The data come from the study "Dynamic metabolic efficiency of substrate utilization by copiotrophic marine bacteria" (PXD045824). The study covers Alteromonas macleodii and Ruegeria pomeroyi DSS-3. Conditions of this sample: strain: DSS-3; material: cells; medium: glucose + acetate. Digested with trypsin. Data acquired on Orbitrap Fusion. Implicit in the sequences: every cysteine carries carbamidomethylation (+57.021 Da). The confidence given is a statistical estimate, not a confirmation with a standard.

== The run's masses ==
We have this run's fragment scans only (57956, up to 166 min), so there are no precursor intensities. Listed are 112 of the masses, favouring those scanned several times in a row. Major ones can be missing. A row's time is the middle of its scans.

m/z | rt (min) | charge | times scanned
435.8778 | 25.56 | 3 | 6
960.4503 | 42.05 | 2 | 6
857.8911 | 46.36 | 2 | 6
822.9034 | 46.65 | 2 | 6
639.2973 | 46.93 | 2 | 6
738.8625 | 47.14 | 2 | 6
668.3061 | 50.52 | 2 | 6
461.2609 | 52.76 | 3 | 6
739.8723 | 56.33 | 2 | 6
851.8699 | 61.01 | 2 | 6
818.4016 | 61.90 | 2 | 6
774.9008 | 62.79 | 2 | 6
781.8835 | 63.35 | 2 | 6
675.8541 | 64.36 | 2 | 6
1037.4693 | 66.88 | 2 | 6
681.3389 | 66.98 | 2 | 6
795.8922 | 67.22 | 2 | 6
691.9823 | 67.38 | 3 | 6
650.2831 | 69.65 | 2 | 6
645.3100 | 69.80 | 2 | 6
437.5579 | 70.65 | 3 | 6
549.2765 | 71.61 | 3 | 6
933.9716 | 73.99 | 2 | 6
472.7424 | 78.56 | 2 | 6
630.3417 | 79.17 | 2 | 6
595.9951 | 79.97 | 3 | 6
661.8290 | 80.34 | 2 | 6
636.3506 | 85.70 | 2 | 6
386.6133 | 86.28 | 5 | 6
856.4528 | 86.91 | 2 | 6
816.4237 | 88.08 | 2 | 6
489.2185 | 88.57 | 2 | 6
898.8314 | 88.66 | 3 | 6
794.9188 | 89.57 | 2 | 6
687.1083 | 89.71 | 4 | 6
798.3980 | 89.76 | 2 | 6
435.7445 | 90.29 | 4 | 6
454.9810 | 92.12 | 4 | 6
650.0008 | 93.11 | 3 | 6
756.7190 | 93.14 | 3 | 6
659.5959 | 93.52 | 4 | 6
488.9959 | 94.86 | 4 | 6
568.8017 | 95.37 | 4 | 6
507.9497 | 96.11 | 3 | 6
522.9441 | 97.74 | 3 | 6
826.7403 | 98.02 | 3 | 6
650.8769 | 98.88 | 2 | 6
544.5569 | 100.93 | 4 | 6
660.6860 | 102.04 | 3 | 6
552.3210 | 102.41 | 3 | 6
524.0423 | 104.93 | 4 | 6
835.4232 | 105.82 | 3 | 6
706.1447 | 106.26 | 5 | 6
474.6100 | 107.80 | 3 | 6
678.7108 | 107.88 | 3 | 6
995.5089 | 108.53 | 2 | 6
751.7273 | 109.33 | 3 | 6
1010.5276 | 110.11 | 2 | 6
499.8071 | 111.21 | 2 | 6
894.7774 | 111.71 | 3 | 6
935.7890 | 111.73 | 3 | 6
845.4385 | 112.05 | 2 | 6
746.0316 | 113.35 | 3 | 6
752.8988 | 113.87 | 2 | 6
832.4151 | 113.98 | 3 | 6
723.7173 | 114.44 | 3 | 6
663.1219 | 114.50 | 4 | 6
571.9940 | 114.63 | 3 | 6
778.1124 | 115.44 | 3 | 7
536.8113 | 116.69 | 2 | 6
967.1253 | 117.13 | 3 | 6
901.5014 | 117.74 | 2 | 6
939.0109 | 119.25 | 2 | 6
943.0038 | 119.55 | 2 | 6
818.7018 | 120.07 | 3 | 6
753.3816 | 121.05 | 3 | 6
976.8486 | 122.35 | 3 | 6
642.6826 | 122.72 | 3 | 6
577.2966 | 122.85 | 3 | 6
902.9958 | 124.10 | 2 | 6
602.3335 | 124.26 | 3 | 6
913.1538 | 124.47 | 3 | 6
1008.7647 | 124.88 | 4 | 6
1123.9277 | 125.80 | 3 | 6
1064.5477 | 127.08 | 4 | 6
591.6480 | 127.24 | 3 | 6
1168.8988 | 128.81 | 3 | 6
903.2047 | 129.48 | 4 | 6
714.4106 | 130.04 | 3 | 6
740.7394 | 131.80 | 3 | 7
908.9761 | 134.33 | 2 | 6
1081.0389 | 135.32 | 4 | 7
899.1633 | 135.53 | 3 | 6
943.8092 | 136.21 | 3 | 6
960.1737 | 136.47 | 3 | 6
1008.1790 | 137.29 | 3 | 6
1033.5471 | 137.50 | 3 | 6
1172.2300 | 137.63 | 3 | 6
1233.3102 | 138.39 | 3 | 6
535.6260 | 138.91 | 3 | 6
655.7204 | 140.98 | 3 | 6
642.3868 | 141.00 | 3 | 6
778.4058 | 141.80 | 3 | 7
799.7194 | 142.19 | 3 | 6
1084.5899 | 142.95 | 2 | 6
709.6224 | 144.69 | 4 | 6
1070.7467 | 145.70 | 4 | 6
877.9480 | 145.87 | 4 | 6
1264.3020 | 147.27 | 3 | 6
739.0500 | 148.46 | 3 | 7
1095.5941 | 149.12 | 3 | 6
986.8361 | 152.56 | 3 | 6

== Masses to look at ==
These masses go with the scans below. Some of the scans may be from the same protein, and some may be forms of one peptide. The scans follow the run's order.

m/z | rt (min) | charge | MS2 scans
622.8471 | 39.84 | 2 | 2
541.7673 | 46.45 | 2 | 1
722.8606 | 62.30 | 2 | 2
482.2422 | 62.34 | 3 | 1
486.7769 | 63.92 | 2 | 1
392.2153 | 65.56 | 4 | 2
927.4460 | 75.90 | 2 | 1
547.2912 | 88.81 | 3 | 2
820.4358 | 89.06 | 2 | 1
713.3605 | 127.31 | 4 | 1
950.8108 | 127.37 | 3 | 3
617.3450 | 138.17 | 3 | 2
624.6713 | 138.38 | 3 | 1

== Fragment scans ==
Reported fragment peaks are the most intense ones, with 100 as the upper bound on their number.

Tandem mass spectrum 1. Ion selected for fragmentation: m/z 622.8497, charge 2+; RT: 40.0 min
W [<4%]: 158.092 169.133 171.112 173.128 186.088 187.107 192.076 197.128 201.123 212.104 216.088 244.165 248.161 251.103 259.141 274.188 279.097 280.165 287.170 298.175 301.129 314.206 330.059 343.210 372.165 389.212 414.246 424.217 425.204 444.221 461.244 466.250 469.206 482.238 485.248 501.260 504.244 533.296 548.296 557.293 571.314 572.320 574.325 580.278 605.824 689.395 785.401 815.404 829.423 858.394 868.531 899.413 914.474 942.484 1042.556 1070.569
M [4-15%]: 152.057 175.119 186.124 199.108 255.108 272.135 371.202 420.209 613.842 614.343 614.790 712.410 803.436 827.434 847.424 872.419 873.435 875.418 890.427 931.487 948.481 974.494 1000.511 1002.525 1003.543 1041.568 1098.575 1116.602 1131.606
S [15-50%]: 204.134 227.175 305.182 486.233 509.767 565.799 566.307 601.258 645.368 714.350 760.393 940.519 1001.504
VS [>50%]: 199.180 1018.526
Sequence: LISQNRLDTGK 99%
Peak identities:
173.128 → internal-IS-CO
186.124 → y2-H2O+
187.107 → y2-NH3+
199.180 → a2+
201.123 → internal-IS
204.134 → y2+
227.175 → b2+
287.170 → y3-H2O+
305.182 → y3+
314.206 → b3+
420.209 → y4+
466.250 → y8++
509.767 → y9++
533.296 → y5+
566.307 → y10++
613.842 → parent-H2O++
614.343 → parent-NH3++
689.395 → y6+
712.410 → b6+
803.436 → y7+
914.474 → y8-NH3+
931.487 → y8+
940.519 → b8+
1000.511 → y9-H2O+
1001.504 → y9-NH3+
1018.526 → y9+
1041.568 → b9+
1131.606 → y10+

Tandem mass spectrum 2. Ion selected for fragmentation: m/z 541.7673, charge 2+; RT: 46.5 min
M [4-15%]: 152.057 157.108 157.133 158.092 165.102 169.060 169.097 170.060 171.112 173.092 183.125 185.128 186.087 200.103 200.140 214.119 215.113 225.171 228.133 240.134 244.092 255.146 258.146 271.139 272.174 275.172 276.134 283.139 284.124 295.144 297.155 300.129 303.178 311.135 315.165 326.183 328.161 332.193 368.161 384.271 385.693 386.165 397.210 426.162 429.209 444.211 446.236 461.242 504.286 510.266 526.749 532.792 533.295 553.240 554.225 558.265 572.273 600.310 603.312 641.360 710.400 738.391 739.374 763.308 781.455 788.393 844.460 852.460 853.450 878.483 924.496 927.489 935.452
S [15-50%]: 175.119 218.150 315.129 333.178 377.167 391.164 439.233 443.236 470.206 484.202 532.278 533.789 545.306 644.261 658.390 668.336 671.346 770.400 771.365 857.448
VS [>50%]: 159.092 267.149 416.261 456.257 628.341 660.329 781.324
Sequence: FFQGAAQDAK 99%
Peak identities:
200.103 → internal-GAA
200.140 → y2-H2O+
218.150 → y2+
267.149 → a2+
271.139 → internal-AAQ
295.144 → b2+
315.129 → internal-AQD
315.165 → y3-H2O+
328.161 → internal-QGAA
333.178 → y3+
385.693 → y8-H2O++
386.165 → internal-AAQD
444.211 → y4-NH3+
461.242 → y4+
532.278 → y5+
603.312 → y6+
660.329 → y7+
771.365 → y8-NH3+
788.393 → y8+
935.452 → y9+

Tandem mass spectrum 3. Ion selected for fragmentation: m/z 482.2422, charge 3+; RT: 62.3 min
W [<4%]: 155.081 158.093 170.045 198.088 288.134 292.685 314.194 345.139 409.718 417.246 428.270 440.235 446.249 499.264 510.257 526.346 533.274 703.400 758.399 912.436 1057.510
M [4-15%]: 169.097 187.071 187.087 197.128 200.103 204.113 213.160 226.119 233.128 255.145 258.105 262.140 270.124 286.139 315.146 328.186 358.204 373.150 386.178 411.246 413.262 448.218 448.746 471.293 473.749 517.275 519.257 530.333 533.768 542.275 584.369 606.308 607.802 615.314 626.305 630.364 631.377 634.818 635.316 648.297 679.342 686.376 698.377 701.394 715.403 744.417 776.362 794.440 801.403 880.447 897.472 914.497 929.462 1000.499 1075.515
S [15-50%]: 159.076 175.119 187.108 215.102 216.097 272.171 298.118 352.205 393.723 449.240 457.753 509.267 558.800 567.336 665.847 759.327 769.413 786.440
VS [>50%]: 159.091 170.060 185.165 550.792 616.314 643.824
Sequence: SAGEWQAMGVRPR 99%
Peak identities:
158.093 → y1-NH3+
159.076 → b2+
159.091 → W immonium
175.119 → y1+
187.071 → internal-GE
198.088 → b3-H2O+
200.103 → internal-QA
216.097 → b3+
255.145 → y2-NH3+
272.171 → y2+
292.685 → y5++
345.139 → b4+
358.204 → y6++
373.150 → internal-GEW
393.723 → y7++
411.246 → y3-NH3+
428.270 → y3+
449.240 → y8-NH3++
457.753 → y8++
542.275 → y9-NH3++
550.792 → y9++
567.336 → y5-NH3+
606.308 → y10-H2O++
615.314 → y10++
634.818 → y11-H2O++
635.316 → y11-NH3++
643.824 → y11++
679.342 → y12++
698.377 → y6-NH3+
715.403 → y6+
769.413 → y7-NH3+
786.440 → y7+
897.472 → y8-NH3+
914.497 → y8+
Looks chimeric with: WQEAWDK/2 at m/z 481.72, with y2+ 262.140, b2+ 315.146, y3+ 448.218, y4+ 519.257, y5+ 648.297, y6+ 776.362

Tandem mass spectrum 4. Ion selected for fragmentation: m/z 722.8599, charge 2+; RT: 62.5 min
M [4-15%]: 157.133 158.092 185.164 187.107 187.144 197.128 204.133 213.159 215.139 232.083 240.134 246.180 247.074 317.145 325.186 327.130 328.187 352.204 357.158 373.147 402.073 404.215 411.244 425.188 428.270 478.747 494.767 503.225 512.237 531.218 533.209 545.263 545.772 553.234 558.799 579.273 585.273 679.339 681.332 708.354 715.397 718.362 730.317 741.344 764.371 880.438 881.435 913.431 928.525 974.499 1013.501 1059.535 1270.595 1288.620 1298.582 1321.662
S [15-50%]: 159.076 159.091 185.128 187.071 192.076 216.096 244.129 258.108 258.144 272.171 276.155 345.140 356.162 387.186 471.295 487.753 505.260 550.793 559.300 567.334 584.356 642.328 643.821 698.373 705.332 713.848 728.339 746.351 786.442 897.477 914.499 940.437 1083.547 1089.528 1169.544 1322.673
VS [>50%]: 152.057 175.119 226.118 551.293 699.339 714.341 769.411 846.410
Same neutral mass as scan 3, in a different charge state and at about the same time. Recurring here: that scan's y2+, y3+, y6+, y7+, y8+, y9++, y11++ and y12++.
Sequence: SAGEWQAMGVRPR 99%
Peak identities:
158.092 → y1-NH3+
159.076 → b2+
159.091 → W immonium
175.119 → y1+
216.096 → b3+
258.108 → internal-AGE
272.171 → y2+
317.145 → a4+
327.130 → b4-H2O+
345.140 → b4+
373.147 → internal-GEW
411.244 → y3-NH3+
428.270 → y3+
503.225 → a5+
531.218 → b5+
550.793 → y9++
551.293 → y9++ iso1
567.334 → y5-NH3+
584.356 → y5+
643.821 → y11++
679.339 → y12++
698.373 → y6-NH3+
713.848 → parent-H2O++
714.341 → parent-NH3++
715.397 → y6+
730.317 → b7+
769.411 → y7-NH3+
786.442 → y7+
897.477 → y8-NH3+
914.499 → y8+
1083.547 → y9-NH3+
1270.595 → b12+

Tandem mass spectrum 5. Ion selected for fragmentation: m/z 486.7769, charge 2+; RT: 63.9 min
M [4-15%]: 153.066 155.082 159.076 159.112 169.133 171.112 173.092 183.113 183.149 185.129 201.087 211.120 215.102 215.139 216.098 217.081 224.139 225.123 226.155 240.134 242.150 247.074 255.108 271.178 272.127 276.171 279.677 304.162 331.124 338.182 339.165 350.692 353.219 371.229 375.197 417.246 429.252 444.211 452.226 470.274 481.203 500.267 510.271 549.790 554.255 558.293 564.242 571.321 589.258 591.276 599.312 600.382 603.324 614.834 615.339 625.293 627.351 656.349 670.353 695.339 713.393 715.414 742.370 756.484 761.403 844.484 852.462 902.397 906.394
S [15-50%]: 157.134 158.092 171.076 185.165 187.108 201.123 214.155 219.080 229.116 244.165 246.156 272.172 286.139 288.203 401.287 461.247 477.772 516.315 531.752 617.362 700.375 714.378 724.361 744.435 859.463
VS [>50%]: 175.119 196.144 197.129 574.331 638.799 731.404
Sequence: IDGILGAGTR 95%
Peak identities:
158.092 → y1-NH3+
175.119 → y1+
201.123 → a2+
229.116 → b2+
286.139 → b3+
461.247 → y5+
477.772 → parent-H2O++
574.331 → y6+
744.435 → y8+
859.463 → y9+
Looks chimeric with: QINTDLIR/2 at m/z 486.78, with b2+ 242.150, y2+ 288.203, y3+ 401.287, y4+ 516.315, y5+ 617.362, y6+ 731.404, y7+ 844.484

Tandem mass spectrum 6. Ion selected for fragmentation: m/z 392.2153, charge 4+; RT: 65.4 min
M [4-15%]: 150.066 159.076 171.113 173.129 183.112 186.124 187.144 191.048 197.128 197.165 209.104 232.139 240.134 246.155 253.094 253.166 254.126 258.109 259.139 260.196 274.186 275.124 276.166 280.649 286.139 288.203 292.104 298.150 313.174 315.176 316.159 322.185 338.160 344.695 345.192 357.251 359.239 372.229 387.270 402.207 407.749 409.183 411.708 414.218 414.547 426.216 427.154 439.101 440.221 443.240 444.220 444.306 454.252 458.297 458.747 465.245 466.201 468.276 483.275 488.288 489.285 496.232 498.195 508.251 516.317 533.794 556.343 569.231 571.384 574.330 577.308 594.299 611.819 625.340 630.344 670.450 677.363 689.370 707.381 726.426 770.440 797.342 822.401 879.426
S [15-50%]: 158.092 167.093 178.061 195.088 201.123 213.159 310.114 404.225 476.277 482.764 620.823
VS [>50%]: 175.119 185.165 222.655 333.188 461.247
Compared with scan 5, this peptide measures about 593.29 Da heavier. Recurring here: scan 5's y1+, y5+ and y6+. Shifted by that mass: scan 5's b3+ to 879.426 (b9+ here).
Sequence: GHDVGKIDGILGAGTR 99%
Peak identities:
158.092 → y1-NH3+
167.093 → a2+
175.119 → y1+
195.088 → b2+
259.139 → y2-NH3+
276.166 → y2+
286.139 → internal-IDG
292.104 → b3-H2O+
310.114 → b3+
315.176 → y3-H2O+
316.159 → y3-NH3+
333.188 → y3+
345.192 → b7-H2O++
404.225 → y4+
409.183 → b4+
411.708 → b8++
440.221 → b9++
443.240 → y5-H2O+
444.220 → y5-NH3+
461.247 → y5+
466.201 → b5+
574.330 → y6+
594.299 → b6+
689.370 → b7-H2O+
707.381 → b7+
726.426 → y8-H2O+
879.426 → b9+

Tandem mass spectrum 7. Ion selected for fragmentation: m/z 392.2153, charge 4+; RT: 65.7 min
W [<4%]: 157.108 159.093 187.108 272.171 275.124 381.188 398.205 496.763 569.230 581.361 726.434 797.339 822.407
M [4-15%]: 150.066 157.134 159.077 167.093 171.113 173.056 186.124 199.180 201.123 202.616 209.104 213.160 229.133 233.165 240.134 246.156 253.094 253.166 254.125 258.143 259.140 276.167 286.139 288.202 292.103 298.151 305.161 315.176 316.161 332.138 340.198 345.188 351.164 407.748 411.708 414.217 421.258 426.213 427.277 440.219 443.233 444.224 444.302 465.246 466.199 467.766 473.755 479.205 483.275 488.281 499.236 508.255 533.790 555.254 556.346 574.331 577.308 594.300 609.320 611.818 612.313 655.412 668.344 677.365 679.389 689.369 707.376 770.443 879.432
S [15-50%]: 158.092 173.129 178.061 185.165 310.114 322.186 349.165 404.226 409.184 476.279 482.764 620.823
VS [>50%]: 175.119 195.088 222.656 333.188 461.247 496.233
The same precursor as scan 6 and at about the same time. Recurring here: that scan's b9+, b9++, y1+, y2+, y3+, y4+, y5+ and y6+.
Sequence: GHDVGKIDGILGAGTR 99%
Peak identities:
157.108 → y1-H2O+
158.092 → y1-NH3+
159.077 → internal-GT
167.093 → a2+
171.113 → internal-GI
173.056 → internal-DG
175.119 → y1+
186.124 → internal-GK
195.088 → b2+
202.616 → y4++
253.094 → internal-HD
259.140 → y2-NH3+
276.167 → y2+
286.139 → internal-IDG
292.103 → b3-H2O+
310.114 → b3+
315.176 → y3-H2O+
316.161 → y3-NH3+
333.188 → y3+
345.188 → b7-H2O++
381.188 → a4+
404.226 → y4+
409.184 → b4+
411.708 → b8++
440.219 → b9++
443.233 → y5-H2O+
444.224 → y5-NH3+
461.247 → y5+
466.199 → b5+
496.763 → b10++
574.331 → y6+
594.300 → b6+
689.369 → b7-H2O+
822.407 → b8+
879.432 → b9+

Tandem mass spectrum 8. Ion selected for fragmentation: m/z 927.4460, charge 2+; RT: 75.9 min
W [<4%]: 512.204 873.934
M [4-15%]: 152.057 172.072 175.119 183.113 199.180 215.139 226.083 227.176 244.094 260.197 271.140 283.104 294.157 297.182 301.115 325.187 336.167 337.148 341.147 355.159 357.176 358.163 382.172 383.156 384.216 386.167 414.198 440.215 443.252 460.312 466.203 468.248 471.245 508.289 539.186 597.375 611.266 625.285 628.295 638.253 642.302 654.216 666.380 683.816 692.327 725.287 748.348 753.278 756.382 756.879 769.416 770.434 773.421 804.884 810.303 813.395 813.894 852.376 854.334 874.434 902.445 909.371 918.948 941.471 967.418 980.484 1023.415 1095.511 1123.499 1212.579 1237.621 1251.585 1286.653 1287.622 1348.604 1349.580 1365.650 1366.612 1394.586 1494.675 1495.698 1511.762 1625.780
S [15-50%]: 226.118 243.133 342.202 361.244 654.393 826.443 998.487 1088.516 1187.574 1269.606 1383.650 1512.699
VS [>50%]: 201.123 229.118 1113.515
Sequence: DILENGVDGDGDGHVTLK 99%
Peak identities:
172.072 → internal-NG
199.180 → internal-IL-CO
201.123 → a2+
215.139 → internal-TL
226.083 → internal-EN-H2O
227.176 → internal-IL
229.118 → b2+
243.133 → internal-LE
244.094 → internal-EN
260.197 → y2+
271.140 → internal-NGV
283.104 → internal-ENG-H2O
294.157 → internal-GHV
301.115 → internal-ENG
342.202 → b3+
357.176 → internal-LEN
361.244 → y3+
386.167 → internal-NGVD
414.198 → internal-LENG
443.252 → a4+
460.312 → y4+
471.245 → b4+
597.375 → y5+
625.285 → b6-NH3+
642.302 → b6+
654.393 → y6+
683.816 → y14-NH3++
692.327 → y14++
769.416 → y7+
804.884 → y16-NH3++
813.395 → y16++
813.894 → y16++ iso1
826.443 → y8+
941.471 → y9+
980.484 → y10-H2O+
998.487 → y10+
1095.511 → y11-H2O+
1113.515 → y11+
1212.579 → y12+
1251.585 → y13-H2O+
1269.606 → y13+
1365.650 → y14-H2O+
1366.612 → y14-NH3+
1383.650 → y14+
1394.586 → b14+
1494.675 → y15-H2O+
1512.699 → y15+
1625.780 → y16+

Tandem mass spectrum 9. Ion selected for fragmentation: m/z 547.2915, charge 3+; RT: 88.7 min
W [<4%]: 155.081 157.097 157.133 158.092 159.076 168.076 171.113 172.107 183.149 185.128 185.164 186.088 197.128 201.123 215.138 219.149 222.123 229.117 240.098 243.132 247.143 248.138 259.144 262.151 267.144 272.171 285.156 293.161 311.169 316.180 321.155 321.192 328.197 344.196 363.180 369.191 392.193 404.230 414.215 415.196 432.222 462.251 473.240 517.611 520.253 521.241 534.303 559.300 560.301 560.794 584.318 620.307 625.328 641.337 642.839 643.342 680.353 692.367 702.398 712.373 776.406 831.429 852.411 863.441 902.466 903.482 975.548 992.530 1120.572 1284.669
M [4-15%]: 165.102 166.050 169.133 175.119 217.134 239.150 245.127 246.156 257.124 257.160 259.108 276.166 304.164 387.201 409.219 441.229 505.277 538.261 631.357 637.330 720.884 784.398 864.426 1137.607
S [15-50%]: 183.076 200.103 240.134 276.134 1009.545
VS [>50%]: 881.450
Sequence: AQGVFQKPFVEFSR 99%
Peak identities:
157.097 → internal-GV
158.092 → y1-NH3+
172.107 → a2+
175.119 → y1+
183.076 → b2-NH3+
186.088 → internal-QG
200.103 → b2+
201.123 → internal-VE-CO
219.149 → internal-VF-CO
229.117 → internal-VE
240.098 → b3-NH3+
245.127 → y2-NH3+
247.143 → internal-VF
248.138 → internal-FQ-CO
257.124 → b3+
257.160 → internal-QK
262.151 → y2+
276.134 → internal-FQ
285.156 → internal-QGV
304.164 → internal-GVF
344.196 → internal-PFV
392.193 → y3-NH3+
404.230 → internal-FQK
409.219 → y3+
432.222 → y7-H2O++
441.229 → y7++
473.240 → internal-PFVE
505.277 → y8++
520.253 → y4-H2O+
538.261 → y4+
560.301 → y9-H2O++
560.794 → y9-NH3++
620.307 → y5-NH3+
637.330 → y5+
642.839 → y10++
643.342 → y10++ iso1
692.367 → y11++
712.373 → y12-NH3++
720.884 → y12++
776.406 → y13-NH3++
784.398 → y6+
863.441 → y7-H2O+
864.426 → y7-NH3+
881.450 → y7+
1009.545 → y8+
1120.572 → y9-NH3+
1137.607 → y9+
1284.669 → y10+

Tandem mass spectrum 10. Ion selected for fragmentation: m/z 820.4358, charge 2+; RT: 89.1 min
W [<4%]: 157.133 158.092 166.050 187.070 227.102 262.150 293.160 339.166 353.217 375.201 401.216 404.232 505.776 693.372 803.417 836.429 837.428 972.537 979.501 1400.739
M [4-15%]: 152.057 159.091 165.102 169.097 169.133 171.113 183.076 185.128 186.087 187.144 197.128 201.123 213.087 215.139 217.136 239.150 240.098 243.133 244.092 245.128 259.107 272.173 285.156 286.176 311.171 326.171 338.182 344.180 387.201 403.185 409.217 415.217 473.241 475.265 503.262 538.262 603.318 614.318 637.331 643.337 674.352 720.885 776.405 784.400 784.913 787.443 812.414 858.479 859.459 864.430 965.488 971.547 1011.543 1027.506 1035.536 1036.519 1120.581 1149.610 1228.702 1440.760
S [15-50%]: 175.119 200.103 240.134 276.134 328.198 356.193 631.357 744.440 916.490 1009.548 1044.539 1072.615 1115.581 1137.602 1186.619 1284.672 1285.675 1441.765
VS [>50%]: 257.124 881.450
The same neutral mass as scan 9, at another charge and at about the same time. The peaks in common include that scan's y4+, y5+, y6+, y7+, y8+, y9+, y10+ and y12++.
Sequence: AQGVFQKPFVEFSR 99%
Peak identities:
158.092 → y1-NH3+
175.119 → y1+
183.076 → b2-NH3+
200.103 → b2+
240.098 → b3-NH3+
257.124 → b3+
262.150 → y2+
285.156 → internal-QGV
328.198 → a4+
338.182 → b4-H2O+
339.166 → b4-NH3+
356.193 → b4+
375.201 → internal-VFQ
404.232 → internal-FQK
409.217 → y3+
473.241 → internal-PFVE
475.265 → a5+
503.262 → b5+
538.262 → y4+
637.331 → y5+
720.885 → y12++
776.405 → y13-NH3++
784.400 → y6+
784.913 → y13++
864.430 → y7-NH3+
881.450 → y7+
1009.548 → y8+
1120.581 → y9-NH3+
1137.602 → y9+
1284.672 → y10+
1285.675 → y10+ iso1
1440.760 → y12+
1441.765 → y12+ iso1

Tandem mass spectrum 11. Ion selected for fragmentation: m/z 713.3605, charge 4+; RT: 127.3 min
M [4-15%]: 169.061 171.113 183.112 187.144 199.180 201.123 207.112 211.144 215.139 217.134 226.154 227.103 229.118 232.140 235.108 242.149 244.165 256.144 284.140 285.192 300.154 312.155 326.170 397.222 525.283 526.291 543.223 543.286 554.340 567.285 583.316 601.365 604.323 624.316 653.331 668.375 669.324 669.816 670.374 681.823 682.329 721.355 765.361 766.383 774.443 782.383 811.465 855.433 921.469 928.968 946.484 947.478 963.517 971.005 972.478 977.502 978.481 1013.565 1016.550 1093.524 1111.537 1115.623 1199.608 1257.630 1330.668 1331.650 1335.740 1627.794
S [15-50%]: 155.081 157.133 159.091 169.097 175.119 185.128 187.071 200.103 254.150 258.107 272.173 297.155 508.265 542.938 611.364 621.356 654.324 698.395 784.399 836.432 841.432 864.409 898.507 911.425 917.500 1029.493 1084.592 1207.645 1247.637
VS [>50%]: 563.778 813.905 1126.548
Sequence: AGEPWLQEVTLPAQMDWSLSGPGKPR 99%
Peak identities:
159.091 → W immonium
175.119 → y1+
258.107 → b3+
272.173 → y2+
297.155 → internal-PAQ
397.222 → internal-PWL
525.283 → internal-PWLQ
542.938 → y15+++
543.223 → internal-PAQMD
554.340 → y5+
611.364 → y6+
654.324 → b6+
698.395 → y7+
721.355 → y13-NH3++
765.361 → b7-NH3+
782.383 → b7+
811.465 → y8+
813.905 → y15++
898.507 → y9+
911.425 → b8+
1084.592 → y10+
1093.524 → b10-H2O+
1111.537 → b10+
1199.608 → y11+
1330.668 → y12+
Looks chimeric with: EGLPGMGYIFWR/2 at m/z 713.35, with b2+ 187.071, b3+ 300.154, y3+ 508.265, y6+ 841.432, y7+ 972.478, y8+ 1029.493, y9+ 1126.548

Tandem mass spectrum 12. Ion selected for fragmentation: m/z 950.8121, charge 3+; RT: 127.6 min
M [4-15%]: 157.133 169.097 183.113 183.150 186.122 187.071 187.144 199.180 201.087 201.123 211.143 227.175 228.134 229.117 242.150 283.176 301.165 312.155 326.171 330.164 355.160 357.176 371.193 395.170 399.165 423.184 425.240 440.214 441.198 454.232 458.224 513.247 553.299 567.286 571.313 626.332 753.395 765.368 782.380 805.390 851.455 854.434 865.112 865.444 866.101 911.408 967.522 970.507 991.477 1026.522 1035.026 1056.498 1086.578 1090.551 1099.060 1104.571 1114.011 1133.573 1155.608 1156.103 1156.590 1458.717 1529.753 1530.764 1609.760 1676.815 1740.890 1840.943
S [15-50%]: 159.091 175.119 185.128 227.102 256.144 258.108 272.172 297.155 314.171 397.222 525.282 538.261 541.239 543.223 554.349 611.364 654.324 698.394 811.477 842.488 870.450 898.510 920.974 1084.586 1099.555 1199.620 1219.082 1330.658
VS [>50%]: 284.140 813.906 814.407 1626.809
Same neutral mass as scan 11, at another charge and at about the same time. The peaks in common include scan 11's y6+, y7+, y8+, y9+, y10+, y11+, y12+ and y15++.
Sequence: AGEPWLQEVTLPAQMDWSLSGPGKPR 99%
Peak identities:
159.091 → W immonium
169.097 → internal-PA
175.119 → y1+
183.113 → internal-VT-H2O
183.150 → internal-LP-CO
186.122 → internal-GK
187.071 → internal-GE
201.123 → internal-VT
211.143 → internal-LP
227.102 → internal-EP
229.117 → internal-EV
242.150 → internal-LQ
256.144 → internal-PW-CO
258.108 → b3+
272.172 → y2+
283.176 → internal-PGK
284.140 → internal-PW
297.155 → internal-PAQ
312.155 → internal-EVT-H2O
330.164 → internal-EVT
355.160 → b4+
357.176 → internal-QEV
371.193 → internal-LQE
397.222 → internal-PWL
458.224 → internal-QEVT
513.247 → a5+
525.282 → internal-PWLQ
541.239 → b5+
543.223 → internal-PAQMD
554.349 → y5+
611.364 → y6+
626.332 → a6+
654.324 → b6+
698.394 → y7+
753.395 → internal-PWLQEV
782.380 → b7+
805.390 → y15-NH3++
811.477 → y8+
813.906 → y15++
814.407 → y15++ iso1
865.112 → y23+++
865.444 → y23+++ iso1
870.450 → y16++
898.510 → y9+
920.974 → y17++
970.507 → y18++
1026.522 → y19-NH3++
1035.026 → y19++
1084.586 → y10+
1090.551 → y20-NH3++
1099.060 → y20++
1099.555 → y20++ iso1
1155.608 → y21++
1156.103 → y21++ iso1
1199.620 → y11+
1330.658 → y12+
1458.717 → y13+
1529.753 → y14+
1530.764 → y14+ iso1
1609.760 → y15-NH3+
1626.809 → y15+
1840.943 → y17+

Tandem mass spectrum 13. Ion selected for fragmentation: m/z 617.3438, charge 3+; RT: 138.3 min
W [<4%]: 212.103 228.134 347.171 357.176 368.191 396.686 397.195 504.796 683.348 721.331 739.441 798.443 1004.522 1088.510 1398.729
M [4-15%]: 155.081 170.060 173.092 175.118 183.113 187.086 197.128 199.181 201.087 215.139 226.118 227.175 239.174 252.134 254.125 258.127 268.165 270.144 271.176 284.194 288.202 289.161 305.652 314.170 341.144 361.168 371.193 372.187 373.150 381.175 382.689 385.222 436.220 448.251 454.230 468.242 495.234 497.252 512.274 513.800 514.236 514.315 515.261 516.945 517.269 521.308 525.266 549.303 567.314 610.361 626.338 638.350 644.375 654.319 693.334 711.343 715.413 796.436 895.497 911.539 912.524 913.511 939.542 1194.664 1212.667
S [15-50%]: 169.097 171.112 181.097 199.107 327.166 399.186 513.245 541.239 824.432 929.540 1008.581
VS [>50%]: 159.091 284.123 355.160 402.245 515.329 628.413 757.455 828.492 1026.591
Sequence: LGLPADAWPTAELLNRL 99%
Peak identities:
155.081 → internal-TA-H2O
159.091 → W immonium
169.097 → internal-PA
171.112 → b2+
173.092 → internal-TA
181.097 → internal-PT-H2O
199.107 → internal-PT
199.181 → internal-LL-CO
201.087 → internal-AE
227.175 → internal-LL
228.134 → internal-LN
252.134 → internal-PTA-H2O
268.165 → internal-GLP
270.144 → internal-PTA
271.176 → y2-NH3+
284.123 → internal-PAD
284.194 → b3+
288.202 → y2+
314.170 → internal-AEL
355.160 → internal-PADA
373.150 → internal-DAW
385.222 → y3-NH3+
399.186 → internal-PTAE
402.245 → y3+
504.796 → y9-H2O++
512.274 → internal-PTAEL
513.800 → y9++
515.329 → y4+
541.239 → internal-PADAW
549.303 → b6-H2O+
567.314 → b6+
628.413 → y5+
638.350 → b7+
739.441 → y6-H2O+
757.455 → y6+
796.436 → a8+
824.432 → b8+
828.492 → y7+
929.540 → y8+
1004.522 → b10-H2O+
1008.581 → y9-H2O+
1026.591 → y9+
1194.664 → y10-H2O+
1212.667 → y10+
1398.729 → y12+

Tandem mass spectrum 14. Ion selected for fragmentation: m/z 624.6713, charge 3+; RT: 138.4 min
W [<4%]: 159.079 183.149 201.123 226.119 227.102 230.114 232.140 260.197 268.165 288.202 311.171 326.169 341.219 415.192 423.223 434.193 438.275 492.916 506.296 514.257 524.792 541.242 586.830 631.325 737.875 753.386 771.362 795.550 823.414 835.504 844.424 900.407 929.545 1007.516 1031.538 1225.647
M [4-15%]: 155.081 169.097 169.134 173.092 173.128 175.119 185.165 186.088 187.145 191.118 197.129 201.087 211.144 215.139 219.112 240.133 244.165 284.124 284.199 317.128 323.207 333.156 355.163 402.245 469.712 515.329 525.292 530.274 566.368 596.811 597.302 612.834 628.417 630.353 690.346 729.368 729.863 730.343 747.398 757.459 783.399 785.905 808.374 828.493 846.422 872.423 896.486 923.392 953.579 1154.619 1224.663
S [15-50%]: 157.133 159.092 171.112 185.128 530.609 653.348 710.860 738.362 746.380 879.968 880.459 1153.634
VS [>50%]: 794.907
Against scan 13, the neutral mass is about 21.98 Da heavier. Shared peaks include scan 13's b3+, y2+, y3+, y4+, y5+, y6+, y7+ and y8+. Shifted by that mass: scan 13's b8+ to 846.422.
Sequence: LGLPADAWPTAELLNRL + a sodium ion in place of a proton (+21.982 Da) (site open) 90%
Peak identities:
159.092 → W immonium
171.112 → b2+
268.165 → internal-GLP
284.199 → b3+
288.202 → y2+
341.219 → internal-LLN
402.245 → y3+
515.329 → y4+
530.274 → y14+++
530.609 → y14+++ iso1
628.417 → y5+
710.860 → y12++
737.875 → y13-NH3++
746.380 → y13++
757.459 → y6+
785.905 → y14-H2O++
794.907 → y14++
828.493 → y7+
846.422 → b8+
879.968 → y16++
929.545 → y8+

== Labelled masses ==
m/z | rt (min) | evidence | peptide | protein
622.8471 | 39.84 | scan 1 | LISQNRLDTGK | Lytic murein transglycosylase (Q5LNH9)
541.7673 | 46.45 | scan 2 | FFQGAAQDAK | Lytic murein transglycosylase (Q5LNH9)
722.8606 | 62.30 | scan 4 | SAGEWQAMGVRPR | Lytic murein transglycosylase (Q5LNH9)
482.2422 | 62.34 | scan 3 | SAGEWQAMGVRPR | Lytic murein transglycosylase (Q5LNH9)
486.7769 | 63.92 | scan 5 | IDGILGAGTR | Lytic murein transglycosylase (Q5LNH9)
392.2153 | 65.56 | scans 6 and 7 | GHDVGKIDGILGAGTR | Lytic murein transglycosylase (Q5LNH9)
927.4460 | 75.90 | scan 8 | DILENGVDGDGDGHVTLK | Lytic murein transglycosylase (Q5LNH9)
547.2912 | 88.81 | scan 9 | AQGVFQKPFVEFSR | Lytic murein transglycosylase (Q5LNH9)
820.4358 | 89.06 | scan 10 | AQGVFQKPFVEFSR | Lytic murein transglycosylase (Q5LNH9)
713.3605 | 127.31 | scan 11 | AGEPWLQEVTLPAQMDWSLSGPGKPR | Lytic murein transglycosylase (Q5LNH9)
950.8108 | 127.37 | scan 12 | AGEPWLQEVTLPAQMDWSLSGPGKPR | Lytic murein transglycosylase (Q5LNH9)
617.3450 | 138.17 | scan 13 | LGLPADAWPTAELLNRL | Lytic murein transglycosylase (Q5LNH9)
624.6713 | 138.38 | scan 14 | LGLPADAWPTAELLNRL + a sodium ion in place of a proton (+21.982 Da) (site open) | Lytic murein transglycosylase (Q5LNH9)

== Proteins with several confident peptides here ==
- Scans 1, 2, 3, 4, 5, 6, 7, 8, 9, 10, 11, 12, 13 and 14: 9 peptides of Lytic murein transglycosylase (SPO3226, Q5LNH9). These scans cover residues 49-58, 65-78, 80-90, 188-205, 226-264, 346-361 and 371-387 of its 387 residues.